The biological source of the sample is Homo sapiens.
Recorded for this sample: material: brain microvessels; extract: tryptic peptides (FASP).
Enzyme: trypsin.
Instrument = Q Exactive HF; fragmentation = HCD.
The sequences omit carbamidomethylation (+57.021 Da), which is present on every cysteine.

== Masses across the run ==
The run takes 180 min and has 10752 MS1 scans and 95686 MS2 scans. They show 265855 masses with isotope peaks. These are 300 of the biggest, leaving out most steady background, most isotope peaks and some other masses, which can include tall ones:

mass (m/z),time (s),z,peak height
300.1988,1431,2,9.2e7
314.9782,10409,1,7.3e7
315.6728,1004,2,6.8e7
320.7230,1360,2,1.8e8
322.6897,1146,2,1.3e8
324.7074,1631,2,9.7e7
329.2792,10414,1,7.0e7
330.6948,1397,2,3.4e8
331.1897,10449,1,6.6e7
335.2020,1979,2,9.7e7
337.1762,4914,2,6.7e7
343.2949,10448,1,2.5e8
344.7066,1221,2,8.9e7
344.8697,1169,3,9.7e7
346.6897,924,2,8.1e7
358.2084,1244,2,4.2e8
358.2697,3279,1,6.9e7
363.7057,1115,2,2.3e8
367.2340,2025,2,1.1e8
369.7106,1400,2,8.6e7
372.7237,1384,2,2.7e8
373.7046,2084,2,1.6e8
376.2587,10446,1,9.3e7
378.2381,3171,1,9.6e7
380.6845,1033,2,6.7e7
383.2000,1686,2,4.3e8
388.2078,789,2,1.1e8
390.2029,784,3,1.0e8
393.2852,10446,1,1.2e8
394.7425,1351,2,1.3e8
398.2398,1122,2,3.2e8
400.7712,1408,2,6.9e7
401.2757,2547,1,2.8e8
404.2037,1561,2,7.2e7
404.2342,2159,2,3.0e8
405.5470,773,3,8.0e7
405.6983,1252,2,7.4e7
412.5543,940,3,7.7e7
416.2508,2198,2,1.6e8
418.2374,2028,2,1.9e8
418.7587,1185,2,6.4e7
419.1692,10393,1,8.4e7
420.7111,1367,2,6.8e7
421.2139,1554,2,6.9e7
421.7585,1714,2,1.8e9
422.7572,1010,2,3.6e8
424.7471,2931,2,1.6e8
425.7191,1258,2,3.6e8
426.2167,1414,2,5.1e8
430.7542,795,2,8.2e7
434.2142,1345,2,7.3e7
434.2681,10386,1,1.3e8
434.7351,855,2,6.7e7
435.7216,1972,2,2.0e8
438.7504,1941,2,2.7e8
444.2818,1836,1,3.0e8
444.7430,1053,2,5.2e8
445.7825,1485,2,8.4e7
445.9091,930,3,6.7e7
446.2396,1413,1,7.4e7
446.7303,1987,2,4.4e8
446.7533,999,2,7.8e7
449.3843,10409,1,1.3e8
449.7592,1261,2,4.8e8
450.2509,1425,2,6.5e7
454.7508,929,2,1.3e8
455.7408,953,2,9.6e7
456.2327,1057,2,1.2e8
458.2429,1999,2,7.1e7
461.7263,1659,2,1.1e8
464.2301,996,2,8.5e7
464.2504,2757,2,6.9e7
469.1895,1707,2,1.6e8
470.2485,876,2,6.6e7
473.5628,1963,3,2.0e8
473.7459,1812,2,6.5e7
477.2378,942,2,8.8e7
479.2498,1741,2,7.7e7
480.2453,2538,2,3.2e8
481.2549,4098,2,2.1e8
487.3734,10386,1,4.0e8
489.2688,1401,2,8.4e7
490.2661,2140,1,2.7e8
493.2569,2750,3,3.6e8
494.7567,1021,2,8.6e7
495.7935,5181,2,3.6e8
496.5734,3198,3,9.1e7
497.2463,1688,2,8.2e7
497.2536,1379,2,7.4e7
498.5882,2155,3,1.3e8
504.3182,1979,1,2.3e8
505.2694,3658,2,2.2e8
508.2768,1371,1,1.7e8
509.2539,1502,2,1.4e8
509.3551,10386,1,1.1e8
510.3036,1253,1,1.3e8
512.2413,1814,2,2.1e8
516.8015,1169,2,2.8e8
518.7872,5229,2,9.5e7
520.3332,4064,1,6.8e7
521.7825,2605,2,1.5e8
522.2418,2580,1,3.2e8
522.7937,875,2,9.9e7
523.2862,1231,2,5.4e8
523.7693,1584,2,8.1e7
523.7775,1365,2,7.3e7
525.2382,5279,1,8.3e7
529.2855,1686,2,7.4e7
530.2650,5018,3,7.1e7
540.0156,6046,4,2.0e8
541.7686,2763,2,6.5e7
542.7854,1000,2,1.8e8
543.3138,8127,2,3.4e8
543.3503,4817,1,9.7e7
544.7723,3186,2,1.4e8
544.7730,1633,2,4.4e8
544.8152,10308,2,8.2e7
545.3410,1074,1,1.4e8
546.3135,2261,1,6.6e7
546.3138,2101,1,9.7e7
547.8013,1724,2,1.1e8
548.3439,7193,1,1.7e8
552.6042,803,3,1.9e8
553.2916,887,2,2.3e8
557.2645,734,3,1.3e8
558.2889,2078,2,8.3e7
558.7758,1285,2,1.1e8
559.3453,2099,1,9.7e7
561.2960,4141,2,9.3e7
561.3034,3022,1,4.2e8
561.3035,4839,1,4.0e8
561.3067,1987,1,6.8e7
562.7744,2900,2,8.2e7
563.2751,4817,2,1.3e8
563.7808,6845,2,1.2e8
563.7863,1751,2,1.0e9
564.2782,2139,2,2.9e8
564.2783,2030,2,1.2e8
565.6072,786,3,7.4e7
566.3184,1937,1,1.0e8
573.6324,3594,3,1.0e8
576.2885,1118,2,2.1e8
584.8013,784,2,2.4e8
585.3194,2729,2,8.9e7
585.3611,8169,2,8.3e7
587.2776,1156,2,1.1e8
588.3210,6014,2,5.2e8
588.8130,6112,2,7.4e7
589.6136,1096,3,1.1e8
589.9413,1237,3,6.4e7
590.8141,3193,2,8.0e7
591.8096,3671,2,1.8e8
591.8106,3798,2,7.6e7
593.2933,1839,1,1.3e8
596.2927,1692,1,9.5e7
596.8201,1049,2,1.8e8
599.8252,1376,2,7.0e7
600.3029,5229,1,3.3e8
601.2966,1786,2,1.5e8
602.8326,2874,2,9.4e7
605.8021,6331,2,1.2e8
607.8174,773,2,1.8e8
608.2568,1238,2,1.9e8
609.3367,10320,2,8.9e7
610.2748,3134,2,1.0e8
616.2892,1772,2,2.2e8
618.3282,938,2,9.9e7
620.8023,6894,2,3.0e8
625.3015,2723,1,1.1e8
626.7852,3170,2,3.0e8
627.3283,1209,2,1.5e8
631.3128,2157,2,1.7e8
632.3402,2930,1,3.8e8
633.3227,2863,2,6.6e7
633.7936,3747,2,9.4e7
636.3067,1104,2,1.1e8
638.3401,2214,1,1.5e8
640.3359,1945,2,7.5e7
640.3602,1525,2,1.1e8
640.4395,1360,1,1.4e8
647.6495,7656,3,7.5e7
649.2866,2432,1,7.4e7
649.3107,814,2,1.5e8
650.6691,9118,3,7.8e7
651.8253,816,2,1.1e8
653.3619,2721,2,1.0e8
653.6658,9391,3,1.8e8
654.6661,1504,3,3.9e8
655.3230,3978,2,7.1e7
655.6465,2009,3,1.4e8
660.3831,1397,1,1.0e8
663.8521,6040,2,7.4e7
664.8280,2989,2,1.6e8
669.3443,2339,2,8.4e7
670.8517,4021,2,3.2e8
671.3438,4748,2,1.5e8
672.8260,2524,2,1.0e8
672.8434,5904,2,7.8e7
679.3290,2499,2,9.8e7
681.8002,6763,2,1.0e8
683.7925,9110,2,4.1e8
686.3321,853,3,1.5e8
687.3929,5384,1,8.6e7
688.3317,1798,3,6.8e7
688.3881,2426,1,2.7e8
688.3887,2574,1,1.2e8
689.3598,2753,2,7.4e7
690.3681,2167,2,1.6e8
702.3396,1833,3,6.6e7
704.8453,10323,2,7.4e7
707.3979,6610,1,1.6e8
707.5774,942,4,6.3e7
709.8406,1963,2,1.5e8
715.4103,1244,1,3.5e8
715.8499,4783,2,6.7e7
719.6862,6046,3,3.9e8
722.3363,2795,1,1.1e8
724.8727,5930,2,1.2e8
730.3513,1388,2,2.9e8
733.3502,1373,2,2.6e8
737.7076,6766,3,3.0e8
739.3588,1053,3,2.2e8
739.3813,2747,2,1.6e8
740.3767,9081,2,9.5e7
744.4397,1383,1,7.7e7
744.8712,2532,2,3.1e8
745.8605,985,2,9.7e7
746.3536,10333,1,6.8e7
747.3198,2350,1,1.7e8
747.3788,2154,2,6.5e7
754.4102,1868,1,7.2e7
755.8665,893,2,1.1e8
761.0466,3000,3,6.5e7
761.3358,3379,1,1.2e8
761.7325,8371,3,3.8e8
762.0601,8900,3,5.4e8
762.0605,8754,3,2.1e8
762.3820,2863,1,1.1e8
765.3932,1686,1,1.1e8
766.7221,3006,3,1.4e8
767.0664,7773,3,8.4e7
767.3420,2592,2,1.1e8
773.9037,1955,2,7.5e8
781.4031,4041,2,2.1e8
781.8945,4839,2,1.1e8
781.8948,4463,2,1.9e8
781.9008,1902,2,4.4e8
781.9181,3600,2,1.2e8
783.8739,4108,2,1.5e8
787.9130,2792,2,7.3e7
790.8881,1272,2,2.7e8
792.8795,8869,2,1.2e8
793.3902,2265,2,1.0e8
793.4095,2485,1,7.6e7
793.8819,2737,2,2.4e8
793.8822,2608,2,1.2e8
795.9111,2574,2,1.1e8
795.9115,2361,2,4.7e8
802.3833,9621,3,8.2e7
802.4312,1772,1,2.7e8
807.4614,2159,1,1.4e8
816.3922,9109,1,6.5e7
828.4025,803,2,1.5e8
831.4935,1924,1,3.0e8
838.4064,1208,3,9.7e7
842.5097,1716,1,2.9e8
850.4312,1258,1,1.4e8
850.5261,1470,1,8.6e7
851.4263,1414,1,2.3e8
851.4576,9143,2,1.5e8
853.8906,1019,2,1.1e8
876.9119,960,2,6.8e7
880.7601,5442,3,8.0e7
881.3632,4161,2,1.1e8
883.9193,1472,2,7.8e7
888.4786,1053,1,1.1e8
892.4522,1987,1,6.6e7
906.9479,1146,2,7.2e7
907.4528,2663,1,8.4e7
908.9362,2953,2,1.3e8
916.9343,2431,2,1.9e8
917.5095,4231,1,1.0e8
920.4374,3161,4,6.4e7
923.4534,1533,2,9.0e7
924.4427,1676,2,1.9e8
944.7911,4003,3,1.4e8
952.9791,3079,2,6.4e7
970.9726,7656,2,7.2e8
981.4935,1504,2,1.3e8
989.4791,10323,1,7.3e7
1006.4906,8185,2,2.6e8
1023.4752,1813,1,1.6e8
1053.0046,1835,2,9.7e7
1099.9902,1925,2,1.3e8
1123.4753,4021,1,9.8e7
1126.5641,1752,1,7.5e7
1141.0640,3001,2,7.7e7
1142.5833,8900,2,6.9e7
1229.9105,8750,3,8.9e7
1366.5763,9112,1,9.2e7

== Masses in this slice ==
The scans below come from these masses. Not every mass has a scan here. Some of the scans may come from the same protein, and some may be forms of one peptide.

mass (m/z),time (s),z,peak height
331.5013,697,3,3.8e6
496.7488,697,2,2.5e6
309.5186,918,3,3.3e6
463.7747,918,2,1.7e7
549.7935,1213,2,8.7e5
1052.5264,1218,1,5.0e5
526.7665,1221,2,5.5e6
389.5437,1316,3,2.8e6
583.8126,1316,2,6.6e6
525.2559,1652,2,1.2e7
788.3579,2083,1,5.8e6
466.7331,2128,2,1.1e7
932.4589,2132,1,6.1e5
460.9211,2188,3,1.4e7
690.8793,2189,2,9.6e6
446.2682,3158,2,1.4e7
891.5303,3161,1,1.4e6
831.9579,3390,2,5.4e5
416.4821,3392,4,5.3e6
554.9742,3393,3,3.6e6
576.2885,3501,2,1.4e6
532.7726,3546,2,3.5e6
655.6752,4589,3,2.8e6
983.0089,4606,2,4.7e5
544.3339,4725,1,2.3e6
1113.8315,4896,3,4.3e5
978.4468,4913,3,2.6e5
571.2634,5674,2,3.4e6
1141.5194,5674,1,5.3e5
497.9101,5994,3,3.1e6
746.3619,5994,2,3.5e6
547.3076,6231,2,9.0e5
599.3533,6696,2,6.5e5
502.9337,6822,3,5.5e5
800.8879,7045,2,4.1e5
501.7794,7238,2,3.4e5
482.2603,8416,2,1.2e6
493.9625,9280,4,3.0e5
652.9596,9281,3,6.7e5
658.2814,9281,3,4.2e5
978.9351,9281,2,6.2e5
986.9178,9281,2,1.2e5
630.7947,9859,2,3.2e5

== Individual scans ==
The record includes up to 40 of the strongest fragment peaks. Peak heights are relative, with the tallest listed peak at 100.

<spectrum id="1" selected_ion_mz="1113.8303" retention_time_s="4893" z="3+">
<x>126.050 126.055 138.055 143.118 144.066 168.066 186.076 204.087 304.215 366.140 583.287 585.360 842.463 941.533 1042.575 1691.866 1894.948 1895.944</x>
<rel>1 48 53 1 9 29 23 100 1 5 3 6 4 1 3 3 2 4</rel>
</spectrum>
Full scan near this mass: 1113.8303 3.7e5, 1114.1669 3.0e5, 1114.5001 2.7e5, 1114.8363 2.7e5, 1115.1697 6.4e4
Sequence: YMQNLTVEQPIEVK, glycosylated (about 1648 Da of glycan, composition uncertain) - 0.90
Protein: Laminin subunit alpha-2 (LAMA2, P24043)
Peak labels: 138.06 ox HexNAc fragment, 144.07 ox HexNAc fragment, 168.07 ox HexNAc-2H2O, 186.08 ox HexNAc-H2O, 204.09 ox HexNAc, 366.14 ox HexHexNAc, 585.36 y5, 842.46 y7, 941.53 y8, 1042.58 y9, 1691.87 Y0, 1894.95 Y1, 1895.94 Y1 isotope

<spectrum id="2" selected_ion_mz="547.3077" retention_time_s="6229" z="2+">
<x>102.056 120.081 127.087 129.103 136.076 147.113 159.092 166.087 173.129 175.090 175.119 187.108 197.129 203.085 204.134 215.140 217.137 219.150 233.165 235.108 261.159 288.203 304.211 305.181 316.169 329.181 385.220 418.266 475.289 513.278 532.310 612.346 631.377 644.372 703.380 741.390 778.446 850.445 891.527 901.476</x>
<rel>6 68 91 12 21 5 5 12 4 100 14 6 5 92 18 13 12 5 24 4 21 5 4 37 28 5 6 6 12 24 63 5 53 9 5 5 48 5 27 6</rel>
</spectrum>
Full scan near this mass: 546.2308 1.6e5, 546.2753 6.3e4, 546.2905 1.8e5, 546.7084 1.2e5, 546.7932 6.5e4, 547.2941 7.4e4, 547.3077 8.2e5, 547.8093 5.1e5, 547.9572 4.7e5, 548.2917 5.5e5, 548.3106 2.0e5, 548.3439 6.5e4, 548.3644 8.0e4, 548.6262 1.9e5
Sequence: AMLFVGGLTGK - 0.99
Protein: Laminin subunit alpha-2 (LAMA2, P24043)
Peak labels: 120.08 immonium F, 129.10 y1-18, 147.11 y1, 175.09 a2, 187.11 y2-17, 197.13 int LT-18, 203.09 b2, 204.13 y2, 215.14 int LT, 233.17 int LF-28, 261.16 int LF, 305.18 y3, 316.17 b3, 329.18 int GGLT, 418.27 y4, 475.29 y5, 532.31 y6, 631.38 y7, 778.45 y8, 891.53 y9

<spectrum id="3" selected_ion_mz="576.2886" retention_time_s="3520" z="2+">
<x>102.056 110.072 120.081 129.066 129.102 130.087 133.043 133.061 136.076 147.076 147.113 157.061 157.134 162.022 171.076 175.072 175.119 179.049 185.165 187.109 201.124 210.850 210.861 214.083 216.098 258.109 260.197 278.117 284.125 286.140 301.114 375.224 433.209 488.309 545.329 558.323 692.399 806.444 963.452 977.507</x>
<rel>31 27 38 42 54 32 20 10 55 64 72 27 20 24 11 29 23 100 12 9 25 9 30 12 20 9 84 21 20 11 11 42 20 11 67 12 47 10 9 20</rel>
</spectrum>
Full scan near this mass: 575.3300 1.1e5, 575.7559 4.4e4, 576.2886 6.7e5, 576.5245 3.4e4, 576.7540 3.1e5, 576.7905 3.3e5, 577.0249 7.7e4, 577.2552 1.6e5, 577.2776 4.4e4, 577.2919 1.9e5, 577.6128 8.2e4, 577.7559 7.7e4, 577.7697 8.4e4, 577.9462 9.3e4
Sequence: SSGNNFGLDLK - 0.99
Protein: Laminin subunit alpha-2 (LAMA2, P24043)
Peak labels: 120.08 immonium F, 129.10 y1-18, 130.09 y1-17, 147.08 a2, 147.11 y1, 157.06 b2-18, 175.07 b2, 214.08 b3-18, 260.20 y2, 286.14 int GLD, 375.22 y3, 433.21 int FGLD, 488.31 y4, 545.33 y5, 692.40 y6, 806.44 y7, 977.51 y9

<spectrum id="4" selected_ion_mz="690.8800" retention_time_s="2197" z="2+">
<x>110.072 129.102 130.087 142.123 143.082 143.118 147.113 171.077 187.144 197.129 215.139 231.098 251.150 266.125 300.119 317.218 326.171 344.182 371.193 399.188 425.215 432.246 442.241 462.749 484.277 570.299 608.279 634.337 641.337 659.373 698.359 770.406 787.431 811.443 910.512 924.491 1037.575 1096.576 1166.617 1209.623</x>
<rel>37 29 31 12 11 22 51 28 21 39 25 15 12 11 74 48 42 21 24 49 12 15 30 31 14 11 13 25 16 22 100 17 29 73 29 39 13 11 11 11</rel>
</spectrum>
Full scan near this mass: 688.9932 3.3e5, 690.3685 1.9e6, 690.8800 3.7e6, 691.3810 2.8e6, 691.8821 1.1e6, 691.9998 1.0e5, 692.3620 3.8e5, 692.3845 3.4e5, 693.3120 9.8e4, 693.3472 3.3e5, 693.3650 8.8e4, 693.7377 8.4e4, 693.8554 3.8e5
Sequence: ITELHQNLDGLK - 0.99
Protein: Laminin subunit alpha-2 (LAMA2, P24043)
Peak labels: 110.07 immonium H, 129.10 y1-18, 130.09 y1-17, 147.11 y1, 187.14 a2, 197.13 b2-18, 215.14 b2, 231.10 int TE, 251.15 int LH, 266.13 int HQ, 317.22 y3, 326.17 b3-18, 344.18 b3, 432.25 y4, 462.75 y8^2, 634.34 y11^2, 659.37 y6, 770.41 y7-17, 787.43 y7, 924.49 y8, 1037.58 y9, 1166.62 y10

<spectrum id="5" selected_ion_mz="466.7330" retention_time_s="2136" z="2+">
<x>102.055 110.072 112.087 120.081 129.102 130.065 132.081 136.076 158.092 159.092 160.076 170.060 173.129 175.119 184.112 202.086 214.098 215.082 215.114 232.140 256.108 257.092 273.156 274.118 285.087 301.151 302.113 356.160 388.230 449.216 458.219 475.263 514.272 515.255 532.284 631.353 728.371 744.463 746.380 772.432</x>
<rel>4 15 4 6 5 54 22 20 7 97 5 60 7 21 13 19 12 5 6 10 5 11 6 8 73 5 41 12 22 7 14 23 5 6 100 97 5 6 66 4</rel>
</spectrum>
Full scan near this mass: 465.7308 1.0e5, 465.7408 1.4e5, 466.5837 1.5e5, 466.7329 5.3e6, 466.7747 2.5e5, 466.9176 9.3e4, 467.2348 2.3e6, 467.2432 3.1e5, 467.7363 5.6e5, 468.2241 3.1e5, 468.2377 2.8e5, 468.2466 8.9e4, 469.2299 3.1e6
Sequence: WDVGSGVGR - 0.99
Protein: Laminin subunit alpha-2 (LAMA2, P24043)
Peak labels: 112.09 immonium R-17, 158.09 y1-17, 159.09 immonium W, 175.12 y1, 215.11 y2-17, 232.14 y2, 274.12 a2, 301.15 int VGSG, 302.11 b2, 388.23 y4, 458.22 prec-17^2, 475.26 y5, 514.27 y6-18, 515.26 y6-17, 532.28 y6, 631.35 y7, 728.37 y8-18, 746.38 y8

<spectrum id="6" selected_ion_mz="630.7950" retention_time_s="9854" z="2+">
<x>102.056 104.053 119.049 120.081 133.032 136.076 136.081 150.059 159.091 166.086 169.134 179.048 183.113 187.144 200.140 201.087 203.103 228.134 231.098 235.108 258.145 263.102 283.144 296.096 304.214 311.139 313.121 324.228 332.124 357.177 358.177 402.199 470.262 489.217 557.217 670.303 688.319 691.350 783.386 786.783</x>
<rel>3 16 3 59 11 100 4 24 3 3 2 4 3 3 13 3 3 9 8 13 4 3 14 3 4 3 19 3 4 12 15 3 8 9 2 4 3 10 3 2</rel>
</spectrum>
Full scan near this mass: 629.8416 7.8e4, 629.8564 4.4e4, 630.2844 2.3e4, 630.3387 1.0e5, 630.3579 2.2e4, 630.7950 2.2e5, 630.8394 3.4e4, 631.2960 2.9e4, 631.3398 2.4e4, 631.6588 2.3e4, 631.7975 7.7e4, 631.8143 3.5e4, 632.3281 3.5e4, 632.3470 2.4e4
Sequence: TEAESGLLFYM - 0.75
Protein: Laminin subunit alpha-2 (LAMA2, P24043), if the peptide is right
Peak labels: 102.06 immonium E, 104.05 immonium M, 120.08 immonium F, 136.08 immonium Y, 150.06 y1, 201.09 int EA, 203.10 a2, 231.10 b2, 258.15 int SGL, 283.14 int FY-28, 311.14 int FY, 313.12 y2, 557.22 b6-18, 670.30 b7-18, 688.32 b7, 783.39 b8-18

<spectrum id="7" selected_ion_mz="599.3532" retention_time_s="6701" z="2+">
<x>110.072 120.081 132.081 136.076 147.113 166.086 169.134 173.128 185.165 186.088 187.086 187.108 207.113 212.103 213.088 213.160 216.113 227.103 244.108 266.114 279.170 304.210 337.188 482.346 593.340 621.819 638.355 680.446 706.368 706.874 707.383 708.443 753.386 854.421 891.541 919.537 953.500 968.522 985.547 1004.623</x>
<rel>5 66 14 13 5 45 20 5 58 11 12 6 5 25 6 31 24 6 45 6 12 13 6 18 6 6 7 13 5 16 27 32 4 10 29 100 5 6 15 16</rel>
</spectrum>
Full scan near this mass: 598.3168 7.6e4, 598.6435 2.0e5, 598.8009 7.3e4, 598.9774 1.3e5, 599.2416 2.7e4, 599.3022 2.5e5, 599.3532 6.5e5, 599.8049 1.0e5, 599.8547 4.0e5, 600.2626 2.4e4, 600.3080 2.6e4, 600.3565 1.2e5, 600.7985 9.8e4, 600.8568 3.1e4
Sequence: IVIRPEPNLF - 0.99
Protein: Laminin subunit alpha-2 (LAMA2, P24043)
Peak labels: 120.08 immonium F, 166.09 y1, 185.17 a2, 212.10 int PN, 213.16 b2, 227.10 int PE, 279.17 y2, 482.35 b4, 680.45 a6, 708.44 b6, 891.54 a8, 919.54 b8, 968.52 y8-17, 985.55 y8

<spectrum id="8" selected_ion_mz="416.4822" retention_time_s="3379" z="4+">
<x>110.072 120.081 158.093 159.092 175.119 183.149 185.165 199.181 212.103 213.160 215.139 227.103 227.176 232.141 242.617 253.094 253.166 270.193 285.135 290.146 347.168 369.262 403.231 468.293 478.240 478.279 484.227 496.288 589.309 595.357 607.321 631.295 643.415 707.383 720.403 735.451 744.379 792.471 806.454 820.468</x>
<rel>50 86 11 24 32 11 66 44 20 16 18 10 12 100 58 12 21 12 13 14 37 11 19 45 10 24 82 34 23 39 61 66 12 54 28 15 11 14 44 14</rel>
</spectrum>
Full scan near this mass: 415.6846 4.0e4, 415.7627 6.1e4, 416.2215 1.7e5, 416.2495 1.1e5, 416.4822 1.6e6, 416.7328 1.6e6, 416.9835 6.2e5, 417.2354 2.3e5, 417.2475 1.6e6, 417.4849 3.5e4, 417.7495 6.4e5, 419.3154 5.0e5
Against scan 7, the neutral mass is about 465.21 Da heavier. Recurring here: scan 7's b2. Moved by the same mass: scan 7's y1 to 631.30 (y5 here), y2 to 744.38 (y6 here).
Sequence: IVIRPEPNLFHDGR - 0.99
Protein: Laminin subunit alpha-2 (LAMA2, P24043)
Peak labels: 110.07 immonium H, 120.08 immonium F, 158.09 y1-17, 175.12 y1, 185.17 a2, 212.10 int PN, 213.16 b2, 227.10 int PE, 232.14 y2, 242.62 y4^2, 253.09 int HD, 270.19 int IR, 285.14 int FH, 347.17 y3, 369.26 int VIR, 478.24 y8^2, 484.23 y4, 496.29 int IRPE, 631.30 y5, 707.38 b12-18^2, 744.38 y6

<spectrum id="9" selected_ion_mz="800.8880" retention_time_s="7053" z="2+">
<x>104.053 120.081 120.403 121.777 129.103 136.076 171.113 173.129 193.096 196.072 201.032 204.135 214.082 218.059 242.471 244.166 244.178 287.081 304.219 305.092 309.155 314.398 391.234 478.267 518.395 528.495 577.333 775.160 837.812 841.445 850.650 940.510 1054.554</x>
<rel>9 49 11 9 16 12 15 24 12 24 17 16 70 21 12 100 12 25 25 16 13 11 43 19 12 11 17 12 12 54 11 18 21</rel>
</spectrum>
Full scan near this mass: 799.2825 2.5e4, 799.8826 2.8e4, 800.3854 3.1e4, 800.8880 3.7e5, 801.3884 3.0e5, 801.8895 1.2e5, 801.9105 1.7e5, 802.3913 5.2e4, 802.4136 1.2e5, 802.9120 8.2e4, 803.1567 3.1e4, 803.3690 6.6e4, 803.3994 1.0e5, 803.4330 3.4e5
Sequence: GCSLENVYTVSFPK - 0.99
Protein: Laminin subunit alpha-2 (LAMA2, P24043)
Peak labels: 120.08 immonium F, 129.10 y1-18, 136.08 immonium Y, 218.06 b2, 244.17 y2, 287.08 b3-18, 305.09 b3, 391.23 y3, 478.27 y4, 577.33 y5, 841.45 y7, 940.51 y8, 1054.55 y9

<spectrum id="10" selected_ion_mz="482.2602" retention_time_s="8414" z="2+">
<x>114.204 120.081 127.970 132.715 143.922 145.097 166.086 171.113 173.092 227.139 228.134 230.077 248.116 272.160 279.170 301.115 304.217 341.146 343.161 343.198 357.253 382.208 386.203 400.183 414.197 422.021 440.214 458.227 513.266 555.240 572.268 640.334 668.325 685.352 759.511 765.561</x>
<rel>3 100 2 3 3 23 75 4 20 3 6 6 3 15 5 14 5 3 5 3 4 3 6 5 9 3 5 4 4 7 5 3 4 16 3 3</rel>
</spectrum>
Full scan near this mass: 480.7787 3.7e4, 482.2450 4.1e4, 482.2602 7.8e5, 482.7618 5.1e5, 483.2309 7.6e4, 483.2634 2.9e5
Sequence: TAVADNLLF - 0.99
Protein: Laminin subunit alpha-2 (LAMA2, P24043)
Peak labels: 120.08 immonium F, 145.10 a2, 166.09 y1, 171.11 int AV, 173.09 b2, 228.13 int NL, 230.08 int DN, 272.16 b3, 279.17 y2, 301.12 int ADN, 343.16 int DNL, 343.20 b4, 400.18 int VADN, 414.20 int ADNL, 440.21 b5-18, 458.23 b5, 555.24 b6-17, 572.27 b6, 668.33 b7-17, 685.35 b7

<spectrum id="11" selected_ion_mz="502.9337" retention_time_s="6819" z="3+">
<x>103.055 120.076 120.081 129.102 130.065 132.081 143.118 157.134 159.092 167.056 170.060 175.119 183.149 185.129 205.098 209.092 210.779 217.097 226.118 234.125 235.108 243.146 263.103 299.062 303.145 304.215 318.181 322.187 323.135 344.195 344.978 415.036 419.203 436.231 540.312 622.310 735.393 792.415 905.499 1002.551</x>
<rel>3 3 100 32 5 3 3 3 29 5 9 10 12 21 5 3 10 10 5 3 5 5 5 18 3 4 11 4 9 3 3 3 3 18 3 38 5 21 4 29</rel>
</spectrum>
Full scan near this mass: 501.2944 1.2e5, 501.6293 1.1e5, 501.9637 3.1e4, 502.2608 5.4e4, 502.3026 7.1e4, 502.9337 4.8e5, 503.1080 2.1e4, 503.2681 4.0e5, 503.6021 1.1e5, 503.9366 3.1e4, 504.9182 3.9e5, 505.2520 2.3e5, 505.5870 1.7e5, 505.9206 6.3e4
Sequence: FDNKPIGLWNFR - 0.99
Protein: Laminin subunit alpha-2 (LAMA2, P24043)
Peak labels: 120.08 immonium F, 159.09 immonium W, 175.12 y1, 235.11 a2, 243.15 int NK, 263.10 b2, 303.15 y4-17^2, 322.19 y2, 419.20 y3-17, 436.23 y3, 622.31 y4, 735.39 y5, 792.42 y6, 905.50 y7, 1002.55 y8

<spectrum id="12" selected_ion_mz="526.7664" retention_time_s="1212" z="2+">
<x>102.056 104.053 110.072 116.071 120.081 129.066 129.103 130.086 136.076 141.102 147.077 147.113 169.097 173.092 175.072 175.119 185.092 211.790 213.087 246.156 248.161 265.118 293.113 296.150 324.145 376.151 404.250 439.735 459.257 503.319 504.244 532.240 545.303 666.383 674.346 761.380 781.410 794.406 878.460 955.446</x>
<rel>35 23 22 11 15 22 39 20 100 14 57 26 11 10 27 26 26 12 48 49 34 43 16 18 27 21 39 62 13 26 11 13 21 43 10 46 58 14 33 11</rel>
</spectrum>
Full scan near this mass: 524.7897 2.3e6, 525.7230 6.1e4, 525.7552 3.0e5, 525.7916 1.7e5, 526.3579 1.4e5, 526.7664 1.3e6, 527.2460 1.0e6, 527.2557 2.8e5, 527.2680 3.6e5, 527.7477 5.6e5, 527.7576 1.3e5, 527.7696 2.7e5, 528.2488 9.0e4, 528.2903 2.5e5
Sequence: SSPDYVGVTK - 0.99
Protein: Laminin subunit alpha-2 (LAMA2, P24043)
Peak labels: 129.10 y1-18, 130.09 y1-17, 136.08 immonium Y, 147.08 a2, 147.11 y1, 175.07 b2, 185.09 int SP, 213.09 int PD, 248.16 y2, 376.15 int PDY, 404.25 y4, 439.74 y8^2, 503.32 y5, 532.24 int PDYVG, 666.38 y6, 781.41 y7, 878.46 y8

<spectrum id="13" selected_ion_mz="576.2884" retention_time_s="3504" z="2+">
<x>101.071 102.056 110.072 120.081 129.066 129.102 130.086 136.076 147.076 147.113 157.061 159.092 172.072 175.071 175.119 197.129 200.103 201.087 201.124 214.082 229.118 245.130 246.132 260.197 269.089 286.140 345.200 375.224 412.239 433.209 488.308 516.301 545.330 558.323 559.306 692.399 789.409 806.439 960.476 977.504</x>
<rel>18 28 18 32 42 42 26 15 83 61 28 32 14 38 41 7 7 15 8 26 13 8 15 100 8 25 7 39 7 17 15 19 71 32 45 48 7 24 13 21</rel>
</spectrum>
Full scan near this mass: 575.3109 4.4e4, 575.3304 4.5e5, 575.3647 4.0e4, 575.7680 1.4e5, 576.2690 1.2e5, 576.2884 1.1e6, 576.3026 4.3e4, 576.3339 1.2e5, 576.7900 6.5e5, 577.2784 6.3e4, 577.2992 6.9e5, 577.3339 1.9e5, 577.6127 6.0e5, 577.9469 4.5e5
The same precursor as scan 3 and at about the same time. Shared peaks include that scan's y1, y2, y3, y4, y5, y6, y7 and y9.
Sequence: SSGNNFGLDLK - 0.99
Protein: Laminin subunit alpha-2 (LAMA2, P24043)
Peak labels: 120.08 immonium F, 129.10 y1-18, 130.09 y1-17, 147.08 a2, 147.11 y1, 157.06 b2-18, 172.07 int GN, 175.07 b2, 201.12 int LD-28, 214.08 b3-18, 229.12 int LD, 260.20 y2, 286.14 int GLD, 375.22 y3, 433.21 int FGLD, 488.31 y4, 545.33 y5, 692.40 y6, 789.41 y7-17, 806.44 y7, 960.48 y9-17, 977.50 y9

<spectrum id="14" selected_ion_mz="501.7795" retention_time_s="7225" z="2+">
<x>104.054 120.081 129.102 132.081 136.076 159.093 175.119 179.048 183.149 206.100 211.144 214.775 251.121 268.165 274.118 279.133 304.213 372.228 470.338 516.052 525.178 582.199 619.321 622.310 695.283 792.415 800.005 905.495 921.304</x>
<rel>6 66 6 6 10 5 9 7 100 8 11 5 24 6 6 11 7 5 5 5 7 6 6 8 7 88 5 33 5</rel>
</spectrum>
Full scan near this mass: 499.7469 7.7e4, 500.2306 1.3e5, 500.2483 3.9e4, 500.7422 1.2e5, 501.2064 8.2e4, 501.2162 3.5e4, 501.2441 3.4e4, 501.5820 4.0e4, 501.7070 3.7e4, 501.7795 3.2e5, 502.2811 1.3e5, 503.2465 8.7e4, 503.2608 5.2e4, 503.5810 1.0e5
Against scan 11, this peptide measures about 504.23 Da lighter. Recurring here: that scan's y1, y4, y6 and y7.
Sequence: PIGLWNFR - 0.98
Protein: Laminin subunit alpha-2 (LAMA2, P24043)
Peak labels: 120.08 immonium F, 159.09 immonium W, 175.12 y1, 183.15 a2, 211.14 b2, 268.17 b3, 622.31 y4, 792.42 y6, 905.50 y7

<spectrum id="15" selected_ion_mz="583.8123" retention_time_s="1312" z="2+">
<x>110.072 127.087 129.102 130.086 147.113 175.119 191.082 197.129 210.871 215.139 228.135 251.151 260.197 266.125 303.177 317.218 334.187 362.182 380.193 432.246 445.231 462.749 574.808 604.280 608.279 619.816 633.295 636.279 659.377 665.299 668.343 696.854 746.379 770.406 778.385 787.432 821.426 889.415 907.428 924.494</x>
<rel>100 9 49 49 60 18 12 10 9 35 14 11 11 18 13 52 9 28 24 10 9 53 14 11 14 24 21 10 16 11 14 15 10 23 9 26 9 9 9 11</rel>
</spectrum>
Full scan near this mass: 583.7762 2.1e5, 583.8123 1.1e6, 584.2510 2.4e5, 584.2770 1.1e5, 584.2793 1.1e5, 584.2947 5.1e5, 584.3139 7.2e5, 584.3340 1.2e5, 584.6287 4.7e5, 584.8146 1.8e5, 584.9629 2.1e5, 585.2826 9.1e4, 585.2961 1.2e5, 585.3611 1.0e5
Relative to scan 4, this peptide measures about 214.14 Da lighter. Recurring here: scan 4's y1, y3, y4, y6, y7, y8 and y8^2.
Sequence: ELHQNLDGLK - 0.99
Protein: Laminin subunit alpha-2 (LAMA2, P24043)
Peak labels: 110.07 immonium H, 129.10 y1-18, 130.09 y1-17, 147.11 y1, 215.14 a2, 228.14 int NL, 251.15 int LH, 260.20 y2, 266.13 int HQ, 317.22 y3, 362.18 b3-18, 380.19 b3, 432.25 y4, 462.75 y8^2, 574.81 prec-18^2, 604.28 b5-18, 659.38 y6, 770.41 y7-17, 787.43 y7, 889.42 b8-18, 907.43 b8, 924.49 y8

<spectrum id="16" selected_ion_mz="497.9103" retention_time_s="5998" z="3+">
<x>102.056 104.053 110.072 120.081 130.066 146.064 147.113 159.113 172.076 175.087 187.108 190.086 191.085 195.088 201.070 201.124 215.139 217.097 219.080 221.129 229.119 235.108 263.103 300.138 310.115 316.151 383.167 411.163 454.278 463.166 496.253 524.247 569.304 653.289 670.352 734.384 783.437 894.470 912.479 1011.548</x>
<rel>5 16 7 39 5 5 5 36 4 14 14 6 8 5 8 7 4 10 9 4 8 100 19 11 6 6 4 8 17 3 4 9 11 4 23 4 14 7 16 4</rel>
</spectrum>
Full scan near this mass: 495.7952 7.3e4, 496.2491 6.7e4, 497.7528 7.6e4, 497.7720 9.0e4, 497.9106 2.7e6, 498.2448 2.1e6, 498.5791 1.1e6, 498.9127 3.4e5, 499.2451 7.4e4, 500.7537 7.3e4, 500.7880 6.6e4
Sequence: DFMSVELTDGHIK - 0.99
Protein: Laminin subunit alpha-2 (LAMA2, P24043)
Peak labels: 102.06 immonium E, 104.05 immonium M, 110.07 immonium H, 120.08 immonium F, 147.11 y1, 159.11 int SV-28, 187.11 int SV, 191.09 int MS-28, 195.09 int GH, 201.07 int MS-18, 201.12 int VE-28, 215.14 int LT, 219.08 int MS, 229.12 int VE, 235.11 a2, 263.10 b2, 310.12 int DGH, 316.15 int SVE, 411.16 int TDGH, 454.28 y4, 463.17 b4-18, 569.30 y5, 670.35 y6, 783.44 y7, 894.47 y8-18, 912.48 y8, 1011.55 y9

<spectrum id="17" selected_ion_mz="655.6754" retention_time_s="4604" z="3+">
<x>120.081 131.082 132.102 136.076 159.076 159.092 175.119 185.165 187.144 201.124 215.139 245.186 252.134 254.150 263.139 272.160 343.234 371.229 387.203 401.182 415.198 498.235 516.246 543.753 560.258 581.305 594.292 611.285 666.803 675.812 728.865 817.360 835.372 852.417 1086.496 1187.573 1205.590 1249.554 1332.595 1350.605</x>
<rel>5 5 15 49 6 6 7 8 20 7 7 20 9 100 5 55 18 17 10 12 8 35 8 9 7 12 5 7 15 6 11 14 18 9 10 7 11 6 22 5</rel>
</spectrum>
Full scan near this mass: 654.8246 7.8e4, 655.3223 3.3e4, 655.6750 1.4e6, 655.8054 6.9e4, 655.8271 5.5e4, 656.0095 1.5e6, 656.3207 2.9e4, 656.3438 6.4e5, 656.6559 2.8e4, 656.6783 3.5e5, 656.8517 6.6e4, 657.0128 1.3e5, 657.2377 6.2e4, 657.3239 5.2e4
Sequence: ASIVPSTHHSTSPPGYTIL - 0.90
Protein: Laminin subunit alpha-2 (LAMA2, P24043)
Peak labels: 131.08 a2, 132.10 y1, 136.08 immonium Y, 159.08 b2, 187.14 int TI-28, 201.12 int SI, 215.14 int TI, 245.19 y2, 252.13 int PPG, 254.15 b3-18, 272.16 b3, 343.23 a4, 371.23 b4, 415.20 int PPGY, 516.25 int PPGYT, 560.26 int PSTHH, 594.29 b12-18^2, 728.87 b15^2, 1187.57 b12-18, 1205.59 b12

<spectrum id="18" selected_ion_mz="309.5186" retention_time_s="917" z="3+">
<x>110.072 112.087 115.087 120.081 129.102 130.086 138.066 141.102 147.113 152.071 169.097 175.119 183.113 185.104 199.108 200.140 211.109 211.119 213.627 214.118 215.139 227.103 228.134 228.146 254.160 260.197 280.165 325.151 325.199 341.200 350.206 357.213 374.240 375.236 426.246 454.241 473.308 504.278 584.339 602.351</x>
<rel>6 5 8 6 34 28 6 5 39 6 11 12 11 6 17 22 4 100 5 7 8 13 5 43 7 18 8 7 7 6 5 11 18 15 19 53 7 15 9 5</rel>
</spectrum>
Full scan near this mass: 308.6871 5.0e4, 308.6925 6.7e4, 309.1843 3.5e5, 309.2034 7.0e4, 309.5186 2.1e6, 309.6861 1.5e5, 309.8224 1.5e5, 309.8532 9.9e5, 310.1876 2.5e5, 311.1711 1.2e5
Sequence: ARPEVNLK - 0.99
Protein: Laminin subunit alpha-2 (LAMA2, P24043)
Peak labels: 112.09 immonium R-17, 129.10 y1-18, 130.09 y1-17, 147.11 y1, 199.11 int PE-28, 200.14 int NL-28, 211.12 b2-17, 214.12 int VN, 227.10 int PE, 228.13 int NL, 228.15 b2, 254.16 int RP, 260.20 y2, 325.20 b3, 341.20 y6-18^2, 350.21 y6^2, 357.21 y3-17, 374.24 y3, 426.25 a4, 454.24 b4, 473.31 y4, 584.34 y5-18, 602.35 y5

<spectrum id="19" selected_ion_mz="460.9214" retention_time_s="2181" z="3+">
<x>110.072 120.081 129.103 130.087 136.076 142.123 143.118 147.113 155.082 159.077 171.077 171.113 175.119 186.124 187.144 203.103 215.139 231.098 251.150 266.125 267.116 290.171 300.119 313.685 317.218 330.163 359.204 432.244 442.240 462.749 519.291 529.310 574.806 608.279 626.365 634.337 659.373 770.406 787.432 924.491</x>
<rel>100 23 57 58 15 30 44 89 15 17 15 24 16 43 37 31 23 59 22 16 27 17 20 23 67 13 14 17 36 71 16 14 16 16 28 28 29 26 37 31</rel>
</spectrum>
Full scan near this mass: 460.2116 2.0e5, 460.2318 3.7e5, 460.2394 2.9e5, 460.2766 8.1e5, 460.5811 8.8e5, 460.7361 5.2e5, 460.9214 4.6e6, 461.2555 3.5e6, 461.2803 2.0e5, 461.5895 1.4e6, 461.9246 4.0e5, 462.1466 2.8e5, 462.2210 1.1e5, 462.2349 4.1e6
Same neutral mass as scan 4, at another charge and at about the same time. Shared peaks include scan 4's y1, y3, y4, y6, y7, y8, y8^2 and y11^2.
Sequence: ITELHQNLDGLK - 0.99
Protein: Laminin subunit alpha-2 (LAMA2, P24043)
Peak labels: 110.07 immonium H, 129.10 y1-18, 130.09 y1-17, 143.12 int GL-28, 147.11 y1, 171.11 int GL, 187.14 a2, 203.10 int TE-28, 215.14 b2, 231.10 int TE, 251.15 int LH, 266.13 int HQ, 317.22 y3, 432.24 y4, 462.75 y8^2, 519.29 y9^2, 574.81 y10-18^2, 634.34 y11^2, 659.37 y6, 770.41 y7-17, 787.43 y7, 924.49 y8

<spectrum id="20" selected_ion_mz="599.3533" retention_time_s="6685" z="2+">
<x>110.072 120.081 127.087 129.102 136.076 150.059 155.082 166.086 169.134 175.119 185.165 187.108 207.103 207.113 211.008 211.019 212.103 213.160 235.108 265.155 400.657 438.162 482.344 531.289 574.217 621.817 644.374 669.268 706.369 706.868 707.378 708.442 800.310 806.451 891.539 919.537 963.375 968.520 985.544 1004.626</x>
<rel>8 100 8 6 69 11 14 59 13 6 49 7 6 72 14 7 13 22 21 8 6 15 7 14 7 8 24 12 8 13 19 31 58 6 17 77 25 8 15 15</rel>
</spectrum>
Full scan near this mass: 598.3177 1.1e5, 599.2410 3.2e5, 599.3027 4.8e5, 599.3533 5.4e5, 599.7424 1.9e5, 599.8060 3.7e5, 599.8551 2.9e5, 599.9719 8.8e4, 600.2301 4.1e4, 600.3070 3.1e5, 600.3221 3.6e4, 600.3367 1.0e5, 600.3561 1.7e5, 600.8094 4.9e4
Same precursor as scan 7 and at about the same time. Shared peaks include that scan's b2, b4, b6, b8, y1 and y8.
Sequence: IVIRPEPNLF - 0.99
Protein: Laminin subunit alpha-2 (LAMA2, P24043)
Peak labels: 120.08 immonium F, 166.09 y1, 185.17 a2, 212.10 int PN, 213.16 b2, 482.34 b4, 708.44 b6, 891.54 a8, 919.54 b8, 968.52 y8-17, 985.54 y8

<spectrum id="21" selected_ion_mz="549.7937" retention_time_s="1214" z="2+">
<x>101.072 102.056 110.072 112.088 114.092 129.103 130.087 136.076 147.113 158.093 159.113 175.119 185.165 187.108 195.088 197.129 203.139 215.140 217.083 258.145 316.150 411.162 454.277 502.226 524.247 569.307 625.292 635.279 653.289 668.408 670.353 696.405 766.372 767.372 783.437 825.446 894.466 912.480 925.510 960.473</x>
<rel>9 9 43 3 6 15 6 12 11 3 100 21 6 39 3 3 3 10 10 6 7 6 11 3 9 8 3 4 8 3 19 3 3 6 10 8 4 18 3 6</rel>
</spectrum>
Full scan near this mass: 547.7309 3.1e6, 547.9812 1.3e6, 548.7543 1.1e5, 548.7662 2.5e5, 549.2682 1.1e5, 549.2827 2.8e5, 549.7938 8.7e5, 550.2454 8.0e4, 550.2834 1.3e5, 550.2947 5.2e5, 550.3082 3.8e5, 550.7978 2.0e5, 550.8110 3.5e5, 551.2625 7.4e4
Relative to scan 16, the neutral mass is about 393.14 Da lighter. The peaks in common include scan 16's y1, y4, y5, y6, y7 and y8.
Sequence: SVELTDGHIK - 0.99
Protein: Laminin subunit alpha-2 (LAMA2, P24043)
Peak labels: 102.06 immonium E, 110.07 immonium H, 129.10 y1-18, 130.09 y1-17, 147.11 y1, 159.11 a2, 187.11 b2, 195.09 int GH, 197.13 int LT-18, 215.14 int LT, 217.08 int TD, 316.15 b3, 411.16 int TDGH, 454.28 y4, 569.31 y5, 670.35 y6, 783.44 y7, 894.47 y8-18, 912.48 y8

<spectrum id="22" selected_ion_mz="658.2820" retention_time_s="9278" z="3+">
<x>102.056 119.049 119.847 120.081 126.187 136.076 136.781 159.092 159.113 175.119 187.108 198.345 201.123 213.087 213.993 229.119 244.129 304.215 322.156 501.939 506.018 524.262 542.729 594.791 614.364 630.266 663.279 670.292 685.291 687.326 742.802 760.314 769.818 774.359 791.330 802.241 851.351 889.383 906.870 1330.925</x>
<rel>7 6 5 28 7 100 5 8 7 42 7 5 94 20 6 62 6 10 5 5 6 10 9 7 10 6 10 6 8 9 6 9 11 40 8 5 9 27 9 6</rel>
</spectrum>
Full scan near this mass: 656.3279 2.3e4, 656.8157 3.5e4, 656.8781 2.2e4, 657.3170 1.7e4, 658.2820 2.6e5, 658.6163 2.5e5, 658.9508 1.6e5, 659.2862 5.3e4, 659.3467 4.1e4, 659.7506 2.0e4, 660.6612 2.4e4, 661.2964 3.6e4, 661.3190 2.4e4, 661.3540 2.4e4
Sequence: VEYPDLTIDDSYWYR, carrying a calcium ion in place of two protons (+37.947 Da) at an undetermined site - 0.90
Protein: Laminin subunit alpha-2 (LAMA2, P24043)
Peak labels: 102.06 immonium E, 136.08 immonium Y, 159.09 immonium W, 175.12 y1, 201.12 a2, 213.09 int PD, 229.12 b2, 524.26 y3, 670.29 y4-17, 685.29 y10^2, 687.33 y4, 742.80 y11^2, 774.36 y5, 791.33 y12^2, 889.38 y6

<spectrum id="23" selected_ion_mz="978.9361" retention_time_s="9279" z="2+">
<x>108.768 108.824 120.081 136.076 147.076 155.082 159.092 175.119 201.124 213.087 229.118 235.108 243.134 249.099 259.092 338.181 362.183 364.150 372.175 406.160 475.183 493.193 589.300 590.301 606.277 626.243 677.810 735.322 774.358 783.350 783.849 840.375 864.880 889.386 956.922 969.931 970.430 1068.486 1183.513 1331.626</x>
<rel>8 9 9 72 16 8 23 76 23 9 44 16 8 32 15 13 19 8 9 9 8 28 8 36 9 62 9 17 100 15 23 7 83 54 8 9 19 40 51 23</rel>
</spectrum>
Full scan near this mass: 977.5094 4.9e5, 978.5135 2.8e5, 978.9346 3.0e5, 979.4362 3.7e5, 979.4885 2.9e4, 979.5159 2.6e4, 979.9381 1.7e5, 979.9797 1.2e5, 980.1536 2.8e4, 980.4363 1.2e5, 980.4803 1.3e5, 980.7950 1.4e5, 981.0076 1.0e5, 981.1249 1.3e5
Against scan 22, the neutral mass is about 15.97 Da lighter. Shared peaks include scan 22's b2, y1, y5 and y6. Shifted by that mass, divided by the ion's charge: that scan's y12^2 to 783.35.
Sequence: VEYPDLTIDDSYWYR + a sodium ion in place of a proton (+21.982 Da) (site open) - 0.90
Protein: Laminin subunit alpha-2 (LAMA2, P24043)
Peak labels: 136.08 immonium Y, 159.09 immonium W, 175.12 y1, 201.12 a2, 229.12 b2, 338.18 y2, 626.24 b5, 774.36 y5, 783.35 y12^2, 783.85 y12^2 isotope, 840.38 b7, 864.88 y13^2, 889.39 y6, 969.93 prec-18^2, 970.43 prec-17^2, 1068.49 b9, 1183.51 b10, 1331.63 y10

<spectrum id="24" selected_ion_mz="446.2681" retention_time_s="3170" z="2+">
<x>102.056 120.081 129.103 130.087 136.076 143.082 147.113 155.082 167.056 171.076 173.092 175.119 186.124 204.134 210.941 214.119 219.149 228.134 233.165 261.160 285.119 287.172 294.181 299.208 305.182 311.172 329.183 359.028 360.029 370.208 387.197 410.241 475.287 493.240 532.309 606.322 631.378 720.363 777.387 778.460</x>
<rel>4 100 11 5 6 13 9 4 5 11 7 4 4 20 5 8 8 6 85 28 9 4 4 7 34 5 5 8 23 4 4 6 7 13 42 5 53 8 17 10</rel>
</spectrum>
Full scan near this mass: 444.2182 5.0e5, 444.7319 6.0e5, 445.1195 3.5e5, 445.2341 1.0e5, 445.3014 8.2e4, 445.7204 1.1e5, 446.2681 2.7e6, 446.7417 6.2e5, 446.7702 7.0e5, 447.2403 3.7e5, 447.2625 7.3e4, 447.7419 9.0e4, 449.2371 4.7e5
Relative to scan 2, the neutral mass is about 202.08 Da lighter. The peaks in common include that scan's y1, y2, y3, y5, y6 and y7.
Sequence: LFVGGLTGK - 0.99
Protein: Laminin subunit alpha-2 (LAMA2, P24043)
Peak labels: 120.08 immonium F, 129.10 y1-18, 130.09 y1-17, 147.11 y1, 186.12 y2-18, 204.13 y2, 214.12 int VGG, 228.13 int GGL, 233.17 a2, 261.16 b2, 287.17 y3-18, 305.18 y3, 329.18 int GGLT, 475.29 y5, 532.31 y6, 631.38 y7

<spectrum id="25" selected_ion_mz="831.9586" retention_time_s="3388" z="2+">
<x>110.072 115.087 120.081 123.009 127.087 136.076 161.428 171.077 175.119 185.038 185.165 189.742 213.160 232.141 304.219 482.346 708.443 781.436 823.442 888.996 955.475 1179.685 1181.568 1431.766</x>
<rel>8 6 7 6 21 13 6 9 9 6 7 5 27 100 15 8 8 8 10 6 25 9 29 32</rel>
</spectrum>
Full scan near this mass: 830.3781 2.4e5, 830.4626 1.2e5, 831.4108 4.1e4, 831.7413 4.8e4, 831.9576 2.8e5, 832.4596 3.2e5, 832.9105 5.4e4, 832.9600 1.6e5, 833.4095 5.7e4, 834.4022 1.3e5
Same neutral mass as scan 8, in a different charge state and at about the same time. The peaks in common include that scan's b2, y1 and y2.
Sequence: IVIRPEPNLFHDGR - 0.90
Protein: Laminin subunit alpha-2 (LAMA2, P24043)
Peak labels: 110.07 immonium H, 120.08 immonium F, 175.12 y1, 185.17 a2, 213.16 b2, 232.14 y2, 482.35 b4, 708.44 b6, 823.44 prec-17^2, 955.48 y8, 1179.69 b10, 1181.57 y10, 1431.77 b12

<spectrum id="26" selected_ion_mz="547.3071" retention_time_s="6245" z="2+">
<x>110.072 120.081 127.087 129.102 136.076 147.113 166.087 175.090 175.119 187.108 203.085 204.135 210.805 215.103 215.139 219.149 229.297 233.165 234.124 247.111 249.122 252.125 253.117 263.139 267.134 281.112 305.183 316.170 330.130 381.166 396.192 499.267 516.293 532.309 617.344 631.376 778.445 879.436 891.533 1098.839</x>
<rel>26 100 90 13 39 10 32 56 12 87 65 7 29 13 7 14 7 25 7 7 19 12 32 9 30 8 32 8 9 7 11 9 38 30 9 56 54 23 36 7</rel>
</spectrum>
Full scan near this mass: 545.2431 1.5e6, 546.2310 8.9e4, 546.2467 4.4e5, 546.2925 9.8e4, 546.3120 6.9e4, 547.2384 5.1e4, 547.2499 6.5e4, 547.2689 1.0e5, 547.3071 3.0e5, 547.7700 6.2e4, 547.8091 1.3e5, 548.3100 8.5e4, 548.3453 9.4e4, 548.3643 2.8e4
The same precursor as scan 2 and at about the same time. Shared peaks include scan 2's b3, y1, y2, y3, y6, y7, y8 and y9.
Sequence: AMLFVGGLTGK - 0.99
Protein: Laminin subunit alpha-2 (LAMA2, P24043)
Peak labels: 120.08 immonium F, 129.10 y1-18, 147.11 y1, 175.09 a2, 187.11 y2-17, 203.09 b2, 204.14 y2, 215.14 int LT, 305.18 y3, 316.17 b3, 532.31 y6, 631.38 y7, 778.45 y8, 891.53 y9

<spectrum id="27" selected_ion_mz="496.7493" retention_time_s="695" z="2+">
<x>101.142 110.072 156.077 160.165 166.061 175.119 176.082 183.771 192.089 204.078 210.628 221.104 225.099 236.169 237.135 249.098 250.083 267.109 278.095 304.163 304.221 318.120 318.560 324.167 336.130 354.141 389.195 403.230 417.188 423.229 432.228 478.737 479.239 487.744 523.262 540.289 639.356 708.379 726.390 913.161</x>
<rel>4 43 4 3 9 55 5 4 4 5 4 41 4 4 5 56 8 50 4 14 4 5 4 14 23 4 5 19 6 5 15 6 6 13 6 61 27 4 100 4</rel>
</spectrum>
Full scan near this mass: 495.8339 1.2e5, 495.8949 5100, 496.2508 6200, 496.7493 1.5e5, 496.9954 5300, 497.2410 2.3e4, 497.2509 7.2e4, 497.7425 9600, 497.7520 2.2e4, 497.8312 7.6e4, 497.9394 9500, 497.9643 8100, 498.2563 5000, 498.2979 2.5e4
Sequence: EHSVHVER - 0.99
Protein: Laminin subunit alpha-2 (LAMA2, P24043)
Peak labels: 110.07 immonium H, 175.12 y1, 225.10 int HS, 237.14 int VH, 249.10 b2-18, 267.11 b2, 304.16 y2, 324.17 int HSV, 336.13 b3-18, 354.14 b3, 403.23 y3, 432.23 y7^2, 487.74 prec-18^2, 523.26 y4-17, 540.29 y4, 639.36 y5, 708.38 y6-18, 726.39 y6

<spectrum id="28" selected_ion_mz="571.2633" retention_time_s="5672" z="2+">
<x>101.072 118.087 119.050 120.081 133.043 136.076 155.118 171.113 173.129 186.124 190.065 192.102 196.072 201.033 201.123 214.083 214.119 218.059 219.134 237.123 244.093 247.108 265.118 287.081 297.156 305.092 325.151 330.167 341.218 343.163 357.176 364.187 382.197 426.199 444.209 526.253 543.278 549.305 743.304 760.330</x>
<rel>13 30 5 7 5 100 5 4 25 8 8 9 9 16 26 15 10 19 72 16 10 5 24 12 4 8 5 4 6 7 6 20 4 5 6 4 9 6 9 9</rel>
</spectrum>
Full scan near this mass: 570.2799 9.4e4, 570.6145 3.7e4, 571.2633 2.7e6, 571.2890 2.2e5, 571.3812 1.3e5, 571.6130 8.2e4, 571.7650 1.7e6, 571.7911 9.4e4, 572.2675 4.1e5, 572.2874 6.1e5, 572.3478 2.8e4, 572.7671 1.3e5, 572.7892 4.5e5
Against scan 9, this peptide measures about 459.25 Da lighter. Recurring here: scan 9's b2 and b3. Shifted by that mass: that scan's y5 to 118.09 (y1 here), y7 to 382.20 (y3 here).
Sequence: GCSLENVYTV - 0.99
Protein: Laminin subunit alpha-2 (LAMA2, P24043)
Peak labels: 118.09 y1, 133.04 immonium C(cam), 136.08 immonium Y, 186.12 int NV-28, 190.07 a2, 201.12 y2-18, 214.12 int NV, 218.06 b2, 219.13 y2, 237.12 int YT-28, 244.09 int EN, 247.11 int YT-18, 265.12 int YT, 287.08 b3-18, 305.09 b3, 325.15 int ENV-18, 330.17 int SLE, 343.16 int ENV, 357.18 int LEN, 364.19 y3-18, 382.20 y3, 444.21 int SLEN, 743.30 b7-17, 760.33 b7

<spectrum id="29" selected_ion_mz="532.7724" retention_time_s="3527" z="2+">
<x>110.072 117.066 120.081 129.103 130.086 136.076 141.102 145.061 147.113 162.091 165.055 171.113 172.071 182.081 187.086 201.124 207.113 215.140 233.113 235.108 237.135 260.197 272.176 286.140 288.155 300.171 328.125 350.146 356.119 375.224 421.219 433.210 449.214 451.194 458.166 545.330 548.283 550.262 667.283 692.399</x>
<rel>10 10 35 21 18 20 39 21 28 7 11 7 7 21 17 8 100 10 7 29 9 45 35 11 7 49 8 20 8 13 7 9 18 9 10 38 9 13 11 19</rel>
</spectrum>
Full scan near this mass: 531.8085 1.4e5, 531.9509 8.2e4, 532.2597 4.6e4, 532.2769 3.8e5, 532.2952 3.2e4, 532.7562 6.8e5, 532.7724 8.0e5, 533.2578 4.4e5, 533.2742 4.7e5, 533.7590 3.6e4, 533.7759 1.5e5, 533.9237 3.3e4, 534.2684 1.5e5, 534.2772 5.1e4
Compared with scan 13, this peptide measures about 87.03 Da lighter. The peaks in common include that scan's y1, y2, y3, y5 and y6.
Sequence: SGNNFGLDLK - 0.99
Protein: Laminin subunit alpha-2 (LAMA2, P24043)
Peak labels: 117.07 a2, 120.08 immonium F, 129.10 y1-18, 130.09 y1-17, 145.06 b2, 147.11 y1, 260.20 y2, 286.14 int GLD, 356.12 b4-17, 375.22 y3, 433.21 int FGLD, 545.33 y5, 692.40 y6

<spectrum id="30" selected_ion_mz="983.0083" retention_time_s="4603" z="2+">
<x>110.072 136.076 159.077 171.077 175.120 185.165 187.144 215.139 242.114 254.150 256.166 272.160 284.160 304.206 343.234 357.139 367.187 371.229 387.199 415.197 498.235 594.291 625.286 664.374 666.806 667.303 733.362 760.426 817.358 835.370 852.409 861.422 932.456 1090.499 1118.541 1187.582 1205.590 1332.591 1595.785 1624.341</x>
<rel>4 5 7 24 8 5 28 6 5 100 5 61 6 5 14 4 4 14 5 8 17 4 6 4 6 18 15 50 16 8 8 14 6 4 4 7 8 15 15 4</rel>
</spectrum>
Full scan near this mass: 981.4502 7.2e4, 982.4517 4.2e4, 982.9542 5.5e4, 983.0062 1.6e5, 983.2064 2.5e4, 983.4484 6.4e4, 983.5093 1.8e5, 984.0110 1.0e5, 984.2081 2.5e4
The same neutral mass as scan 17, at another charge and at about the same time. Recurring here: scan 17's b2, b3, b4 and b12.
Sequence: ASIVPSTHHSTSPPGYTIL - 0.90
Protein: Laminin subunit alpha-2 (LAMA2, P24043)
Peak labels: 110.07 immonium H, 136.08 immonium Y, 159.08 b2, 187.14 int TI-28, 215.14 int TI, 254.15 b3-18, 272.16 b3, 284.16 int VPS, 343.23 a4, 371.23 b4, 415.20 int PPGY, 594.29 b12-18^2, 760.43 y7, 1187.58 b12-18, 1205.59 b12

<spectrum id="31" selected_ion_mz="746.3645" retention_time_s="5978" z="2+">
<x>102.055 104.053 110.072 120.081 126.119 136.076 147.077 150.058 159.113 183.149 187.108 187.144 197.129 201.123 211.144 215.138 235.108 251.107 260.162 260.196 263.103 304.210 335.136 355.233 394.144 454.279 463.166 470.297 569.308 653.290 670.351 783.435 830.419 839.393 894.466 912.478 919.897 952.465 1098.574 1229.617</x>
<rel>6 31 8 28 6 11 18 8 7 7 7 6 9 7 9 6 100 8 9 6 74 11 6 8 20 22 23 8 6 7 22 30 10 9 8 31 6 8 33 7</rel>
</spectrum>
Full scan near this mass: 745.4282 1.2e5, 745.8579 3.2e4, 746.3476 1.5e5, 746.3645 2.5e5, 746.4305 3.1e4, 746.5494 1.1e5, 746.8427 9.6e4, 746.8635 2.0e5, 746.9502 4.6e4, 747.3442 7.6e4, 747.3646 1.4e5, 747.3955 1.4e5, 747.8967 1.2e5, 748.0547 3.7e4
Same neutral mass as scan 16, at another charge and at about the same time. Recurring here: scan 16's b2, y4, y5, y6, y7 and y8.
Sequence: DFMSVELTDGHIK - 0.99
Protein: Laminin subunit alpha-2 (LAMA2, P24043)
Peak labels: 102.06 immonium E, 104.05 immonium M, 110.07 immonium H, 120.08 immonium F, 159.11 int SV-28, 187.11 int SV, 187.14 int LT-28, 197.13 int LT-18, 215.14 int LT, 235.11 a2, 260.20 y2, 263.10 b2, 394.14 b3, 454.28 y4, 463.17 b4-18, 569.31 y5, 670.35 y6, 783.44 y7, 894.47 y8-18, 912.48 y8, 1098.57 y10, 1229.62 y11

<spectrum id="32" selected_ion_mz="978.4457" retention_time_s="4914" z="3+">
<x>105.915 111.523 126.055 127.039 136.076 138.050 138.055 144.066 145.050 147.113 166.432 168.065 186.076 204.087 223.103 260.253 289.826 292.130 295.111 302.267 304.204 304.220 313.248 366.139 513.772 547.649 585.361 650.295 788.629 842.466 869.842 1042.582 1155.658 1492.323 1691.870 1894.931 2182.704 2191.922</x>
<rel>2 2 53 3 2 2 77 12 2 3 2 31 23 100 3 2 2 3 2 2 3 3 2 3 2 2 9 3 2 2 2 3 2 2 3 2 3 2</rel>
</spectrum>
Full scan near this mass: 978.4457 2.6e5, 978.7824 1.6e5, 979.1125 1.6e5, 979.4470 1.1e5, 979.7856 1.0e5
Sequence: YMQNLTVEQPIEVK, glycosylated (about 1241 Da of glycan, composition uncertain) - 0.90
Protein: Laminin subunit alpha-2 (LAMA2, P24043)
Peak labels: 136.08 immonium Y, 138.06 ox HexNAc fragment, 144.07 ox HexNAc fragment, 147.11 y1, 168.07 ox HexNAc-2H2O, 186.08 ox HexNAc-H2O, 204.09 ox HexNAc, 295.11 b2, 366.14 ox HexHexNAc, 585.36 y5, 650.30 b5, 842.47 y7, 1042.58 y9, 1155.66 y10, 1691.87 Y0, 1894.93 Y1

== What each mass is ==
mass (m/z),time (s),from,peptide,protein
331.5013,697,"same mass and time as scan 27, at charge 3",EHSVHVER,LAMA2
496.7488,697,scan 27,EHSVHVER,LAMA2
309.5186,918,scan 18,ARPEVNLK,LAMA2
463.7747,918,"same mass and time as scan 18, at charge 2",ARPEVNLK,LAMA2
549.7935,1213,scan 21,SVELTDGHIK,LAMA2
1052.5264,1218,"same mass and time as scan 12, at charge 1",SSPDYVGVTK,LAMA2
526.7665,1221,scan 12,SSPDYVGVTK,LAMA2
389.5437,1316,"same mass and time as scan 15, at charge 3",ELHQNLDGLK,LAMA2
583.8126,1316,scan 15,ELHQNLDGLK,LAMA2
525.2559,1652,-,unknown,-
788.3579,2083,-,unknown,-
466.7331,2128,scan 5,WDVGSGVGR,LAMA2
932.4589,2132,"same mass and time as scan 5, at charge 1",WDVGSGVGR,LAMA2
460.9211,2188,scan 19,ITELHQNLDGLK,LAMA2
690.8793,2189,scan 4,ITELHQNLDGLK,LAMA2
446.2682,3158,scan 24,LFVGGLTGK,LAMA2
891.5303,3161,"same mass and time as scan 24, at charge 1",LFVGGLTGK,LAMA2
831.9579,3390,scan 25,IVIRPEPNLFHDGR,LAMA2
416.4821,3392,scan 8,IVIRPEPNLFHDGR,LAMA2
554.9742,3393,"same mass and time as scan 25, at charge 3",IVIRPEPNLFHDGR,LAMA2
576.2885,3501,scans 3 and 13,SSGNNFGLDLK,LAMA2
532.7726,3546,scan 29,SGNNFGLDLK,LAMA2
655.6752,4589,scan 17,ASIVPSTHHSTSPPGYTIL,LAMA2
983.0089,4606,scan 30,ASIVPSTHHSTSPPGYTIL,LAMA2
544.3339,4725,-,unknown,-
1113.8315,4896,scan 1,YMQNLTVEQPIEVK plus an N-glycan near 1648 Da; its composition is open,LAMA2
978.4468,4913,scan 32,YMQNLTVEQPIEVK plus an N-glycan near 1241 Da; its composition is open,LAMA2
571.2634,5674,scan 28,GCSLENVYTV,LAMA2
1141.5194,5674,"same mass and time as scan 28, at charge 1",GCSLENVYTV,LAMA2
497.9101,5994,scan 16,DFMSVELTDGHIK,LAMA2
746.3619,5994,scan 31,DFMSVELTDGHIK,LAMA2
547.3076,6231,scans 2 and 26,AMLFVGGLTGK,LAMA2
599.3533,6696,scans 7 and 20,IVIRPEPNLF,LAMA2
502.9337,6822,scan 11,FDNKPIGLWNFR,LAMA2
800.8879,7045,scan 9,GCSLENVYTVSFPK,LAMA2
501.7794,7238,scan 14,PIGLWNFR,LAMA2
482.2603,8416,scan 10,TAVADNLLF,LAMA2
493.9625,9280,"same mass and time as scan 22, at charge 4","VEYPDLTIDDSYWYR plus a calcium ion in place of two protons (+37.947 Da), site not determined",LAMA2
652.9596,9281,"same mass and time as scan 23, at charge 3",VEYPDLTIDDSYWYR + a sodium ion in place of a proton (+21.982 Da) (site open),LAMA2
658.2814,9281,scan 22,"VEYPDLTIDDSYWYR and a calcium ion in place of two protons (+37.947 Da), position not fixed by the fragments",LAMA2
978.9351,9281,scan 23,"VEYPDLTIDDSYWYR, carrying a sodium ion in place of a proton (+21.982 Da) at an undetermined site",LAMA2
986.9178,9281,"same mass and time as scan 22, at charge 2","VEYPDLTIDDSYWYR and a calcium ion in place of two protons (+37.947 Da), position not fixed by the fragments",LAMA2
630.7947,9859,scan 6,TEAESGLLFYM (uncertain),"LAMA2, if the peptide is right"

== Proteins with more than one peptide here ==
- Scans 1, 2, 3, 4, 5, 7, 8, 9, 10, 11, 12, 13, 14, 15, 16, 17, 18, 19, 20, 21, 22, 23, 24, 25, 26, 27, 28, 29, 30, 31 and 32: 22 peptides of Laminin subunit alpha-2 (LAMA2, P24043). These scans cover residues 2055-2066, 2176-2184, 2208-2231, 2253-2271, 2277-2287, 2308-2319, 2387-2399, 2453-2463, 2483-2490, 2510-2533, 2609-2630 and 2645-2658 of its 3122 residues. Scan 6 may belong here too.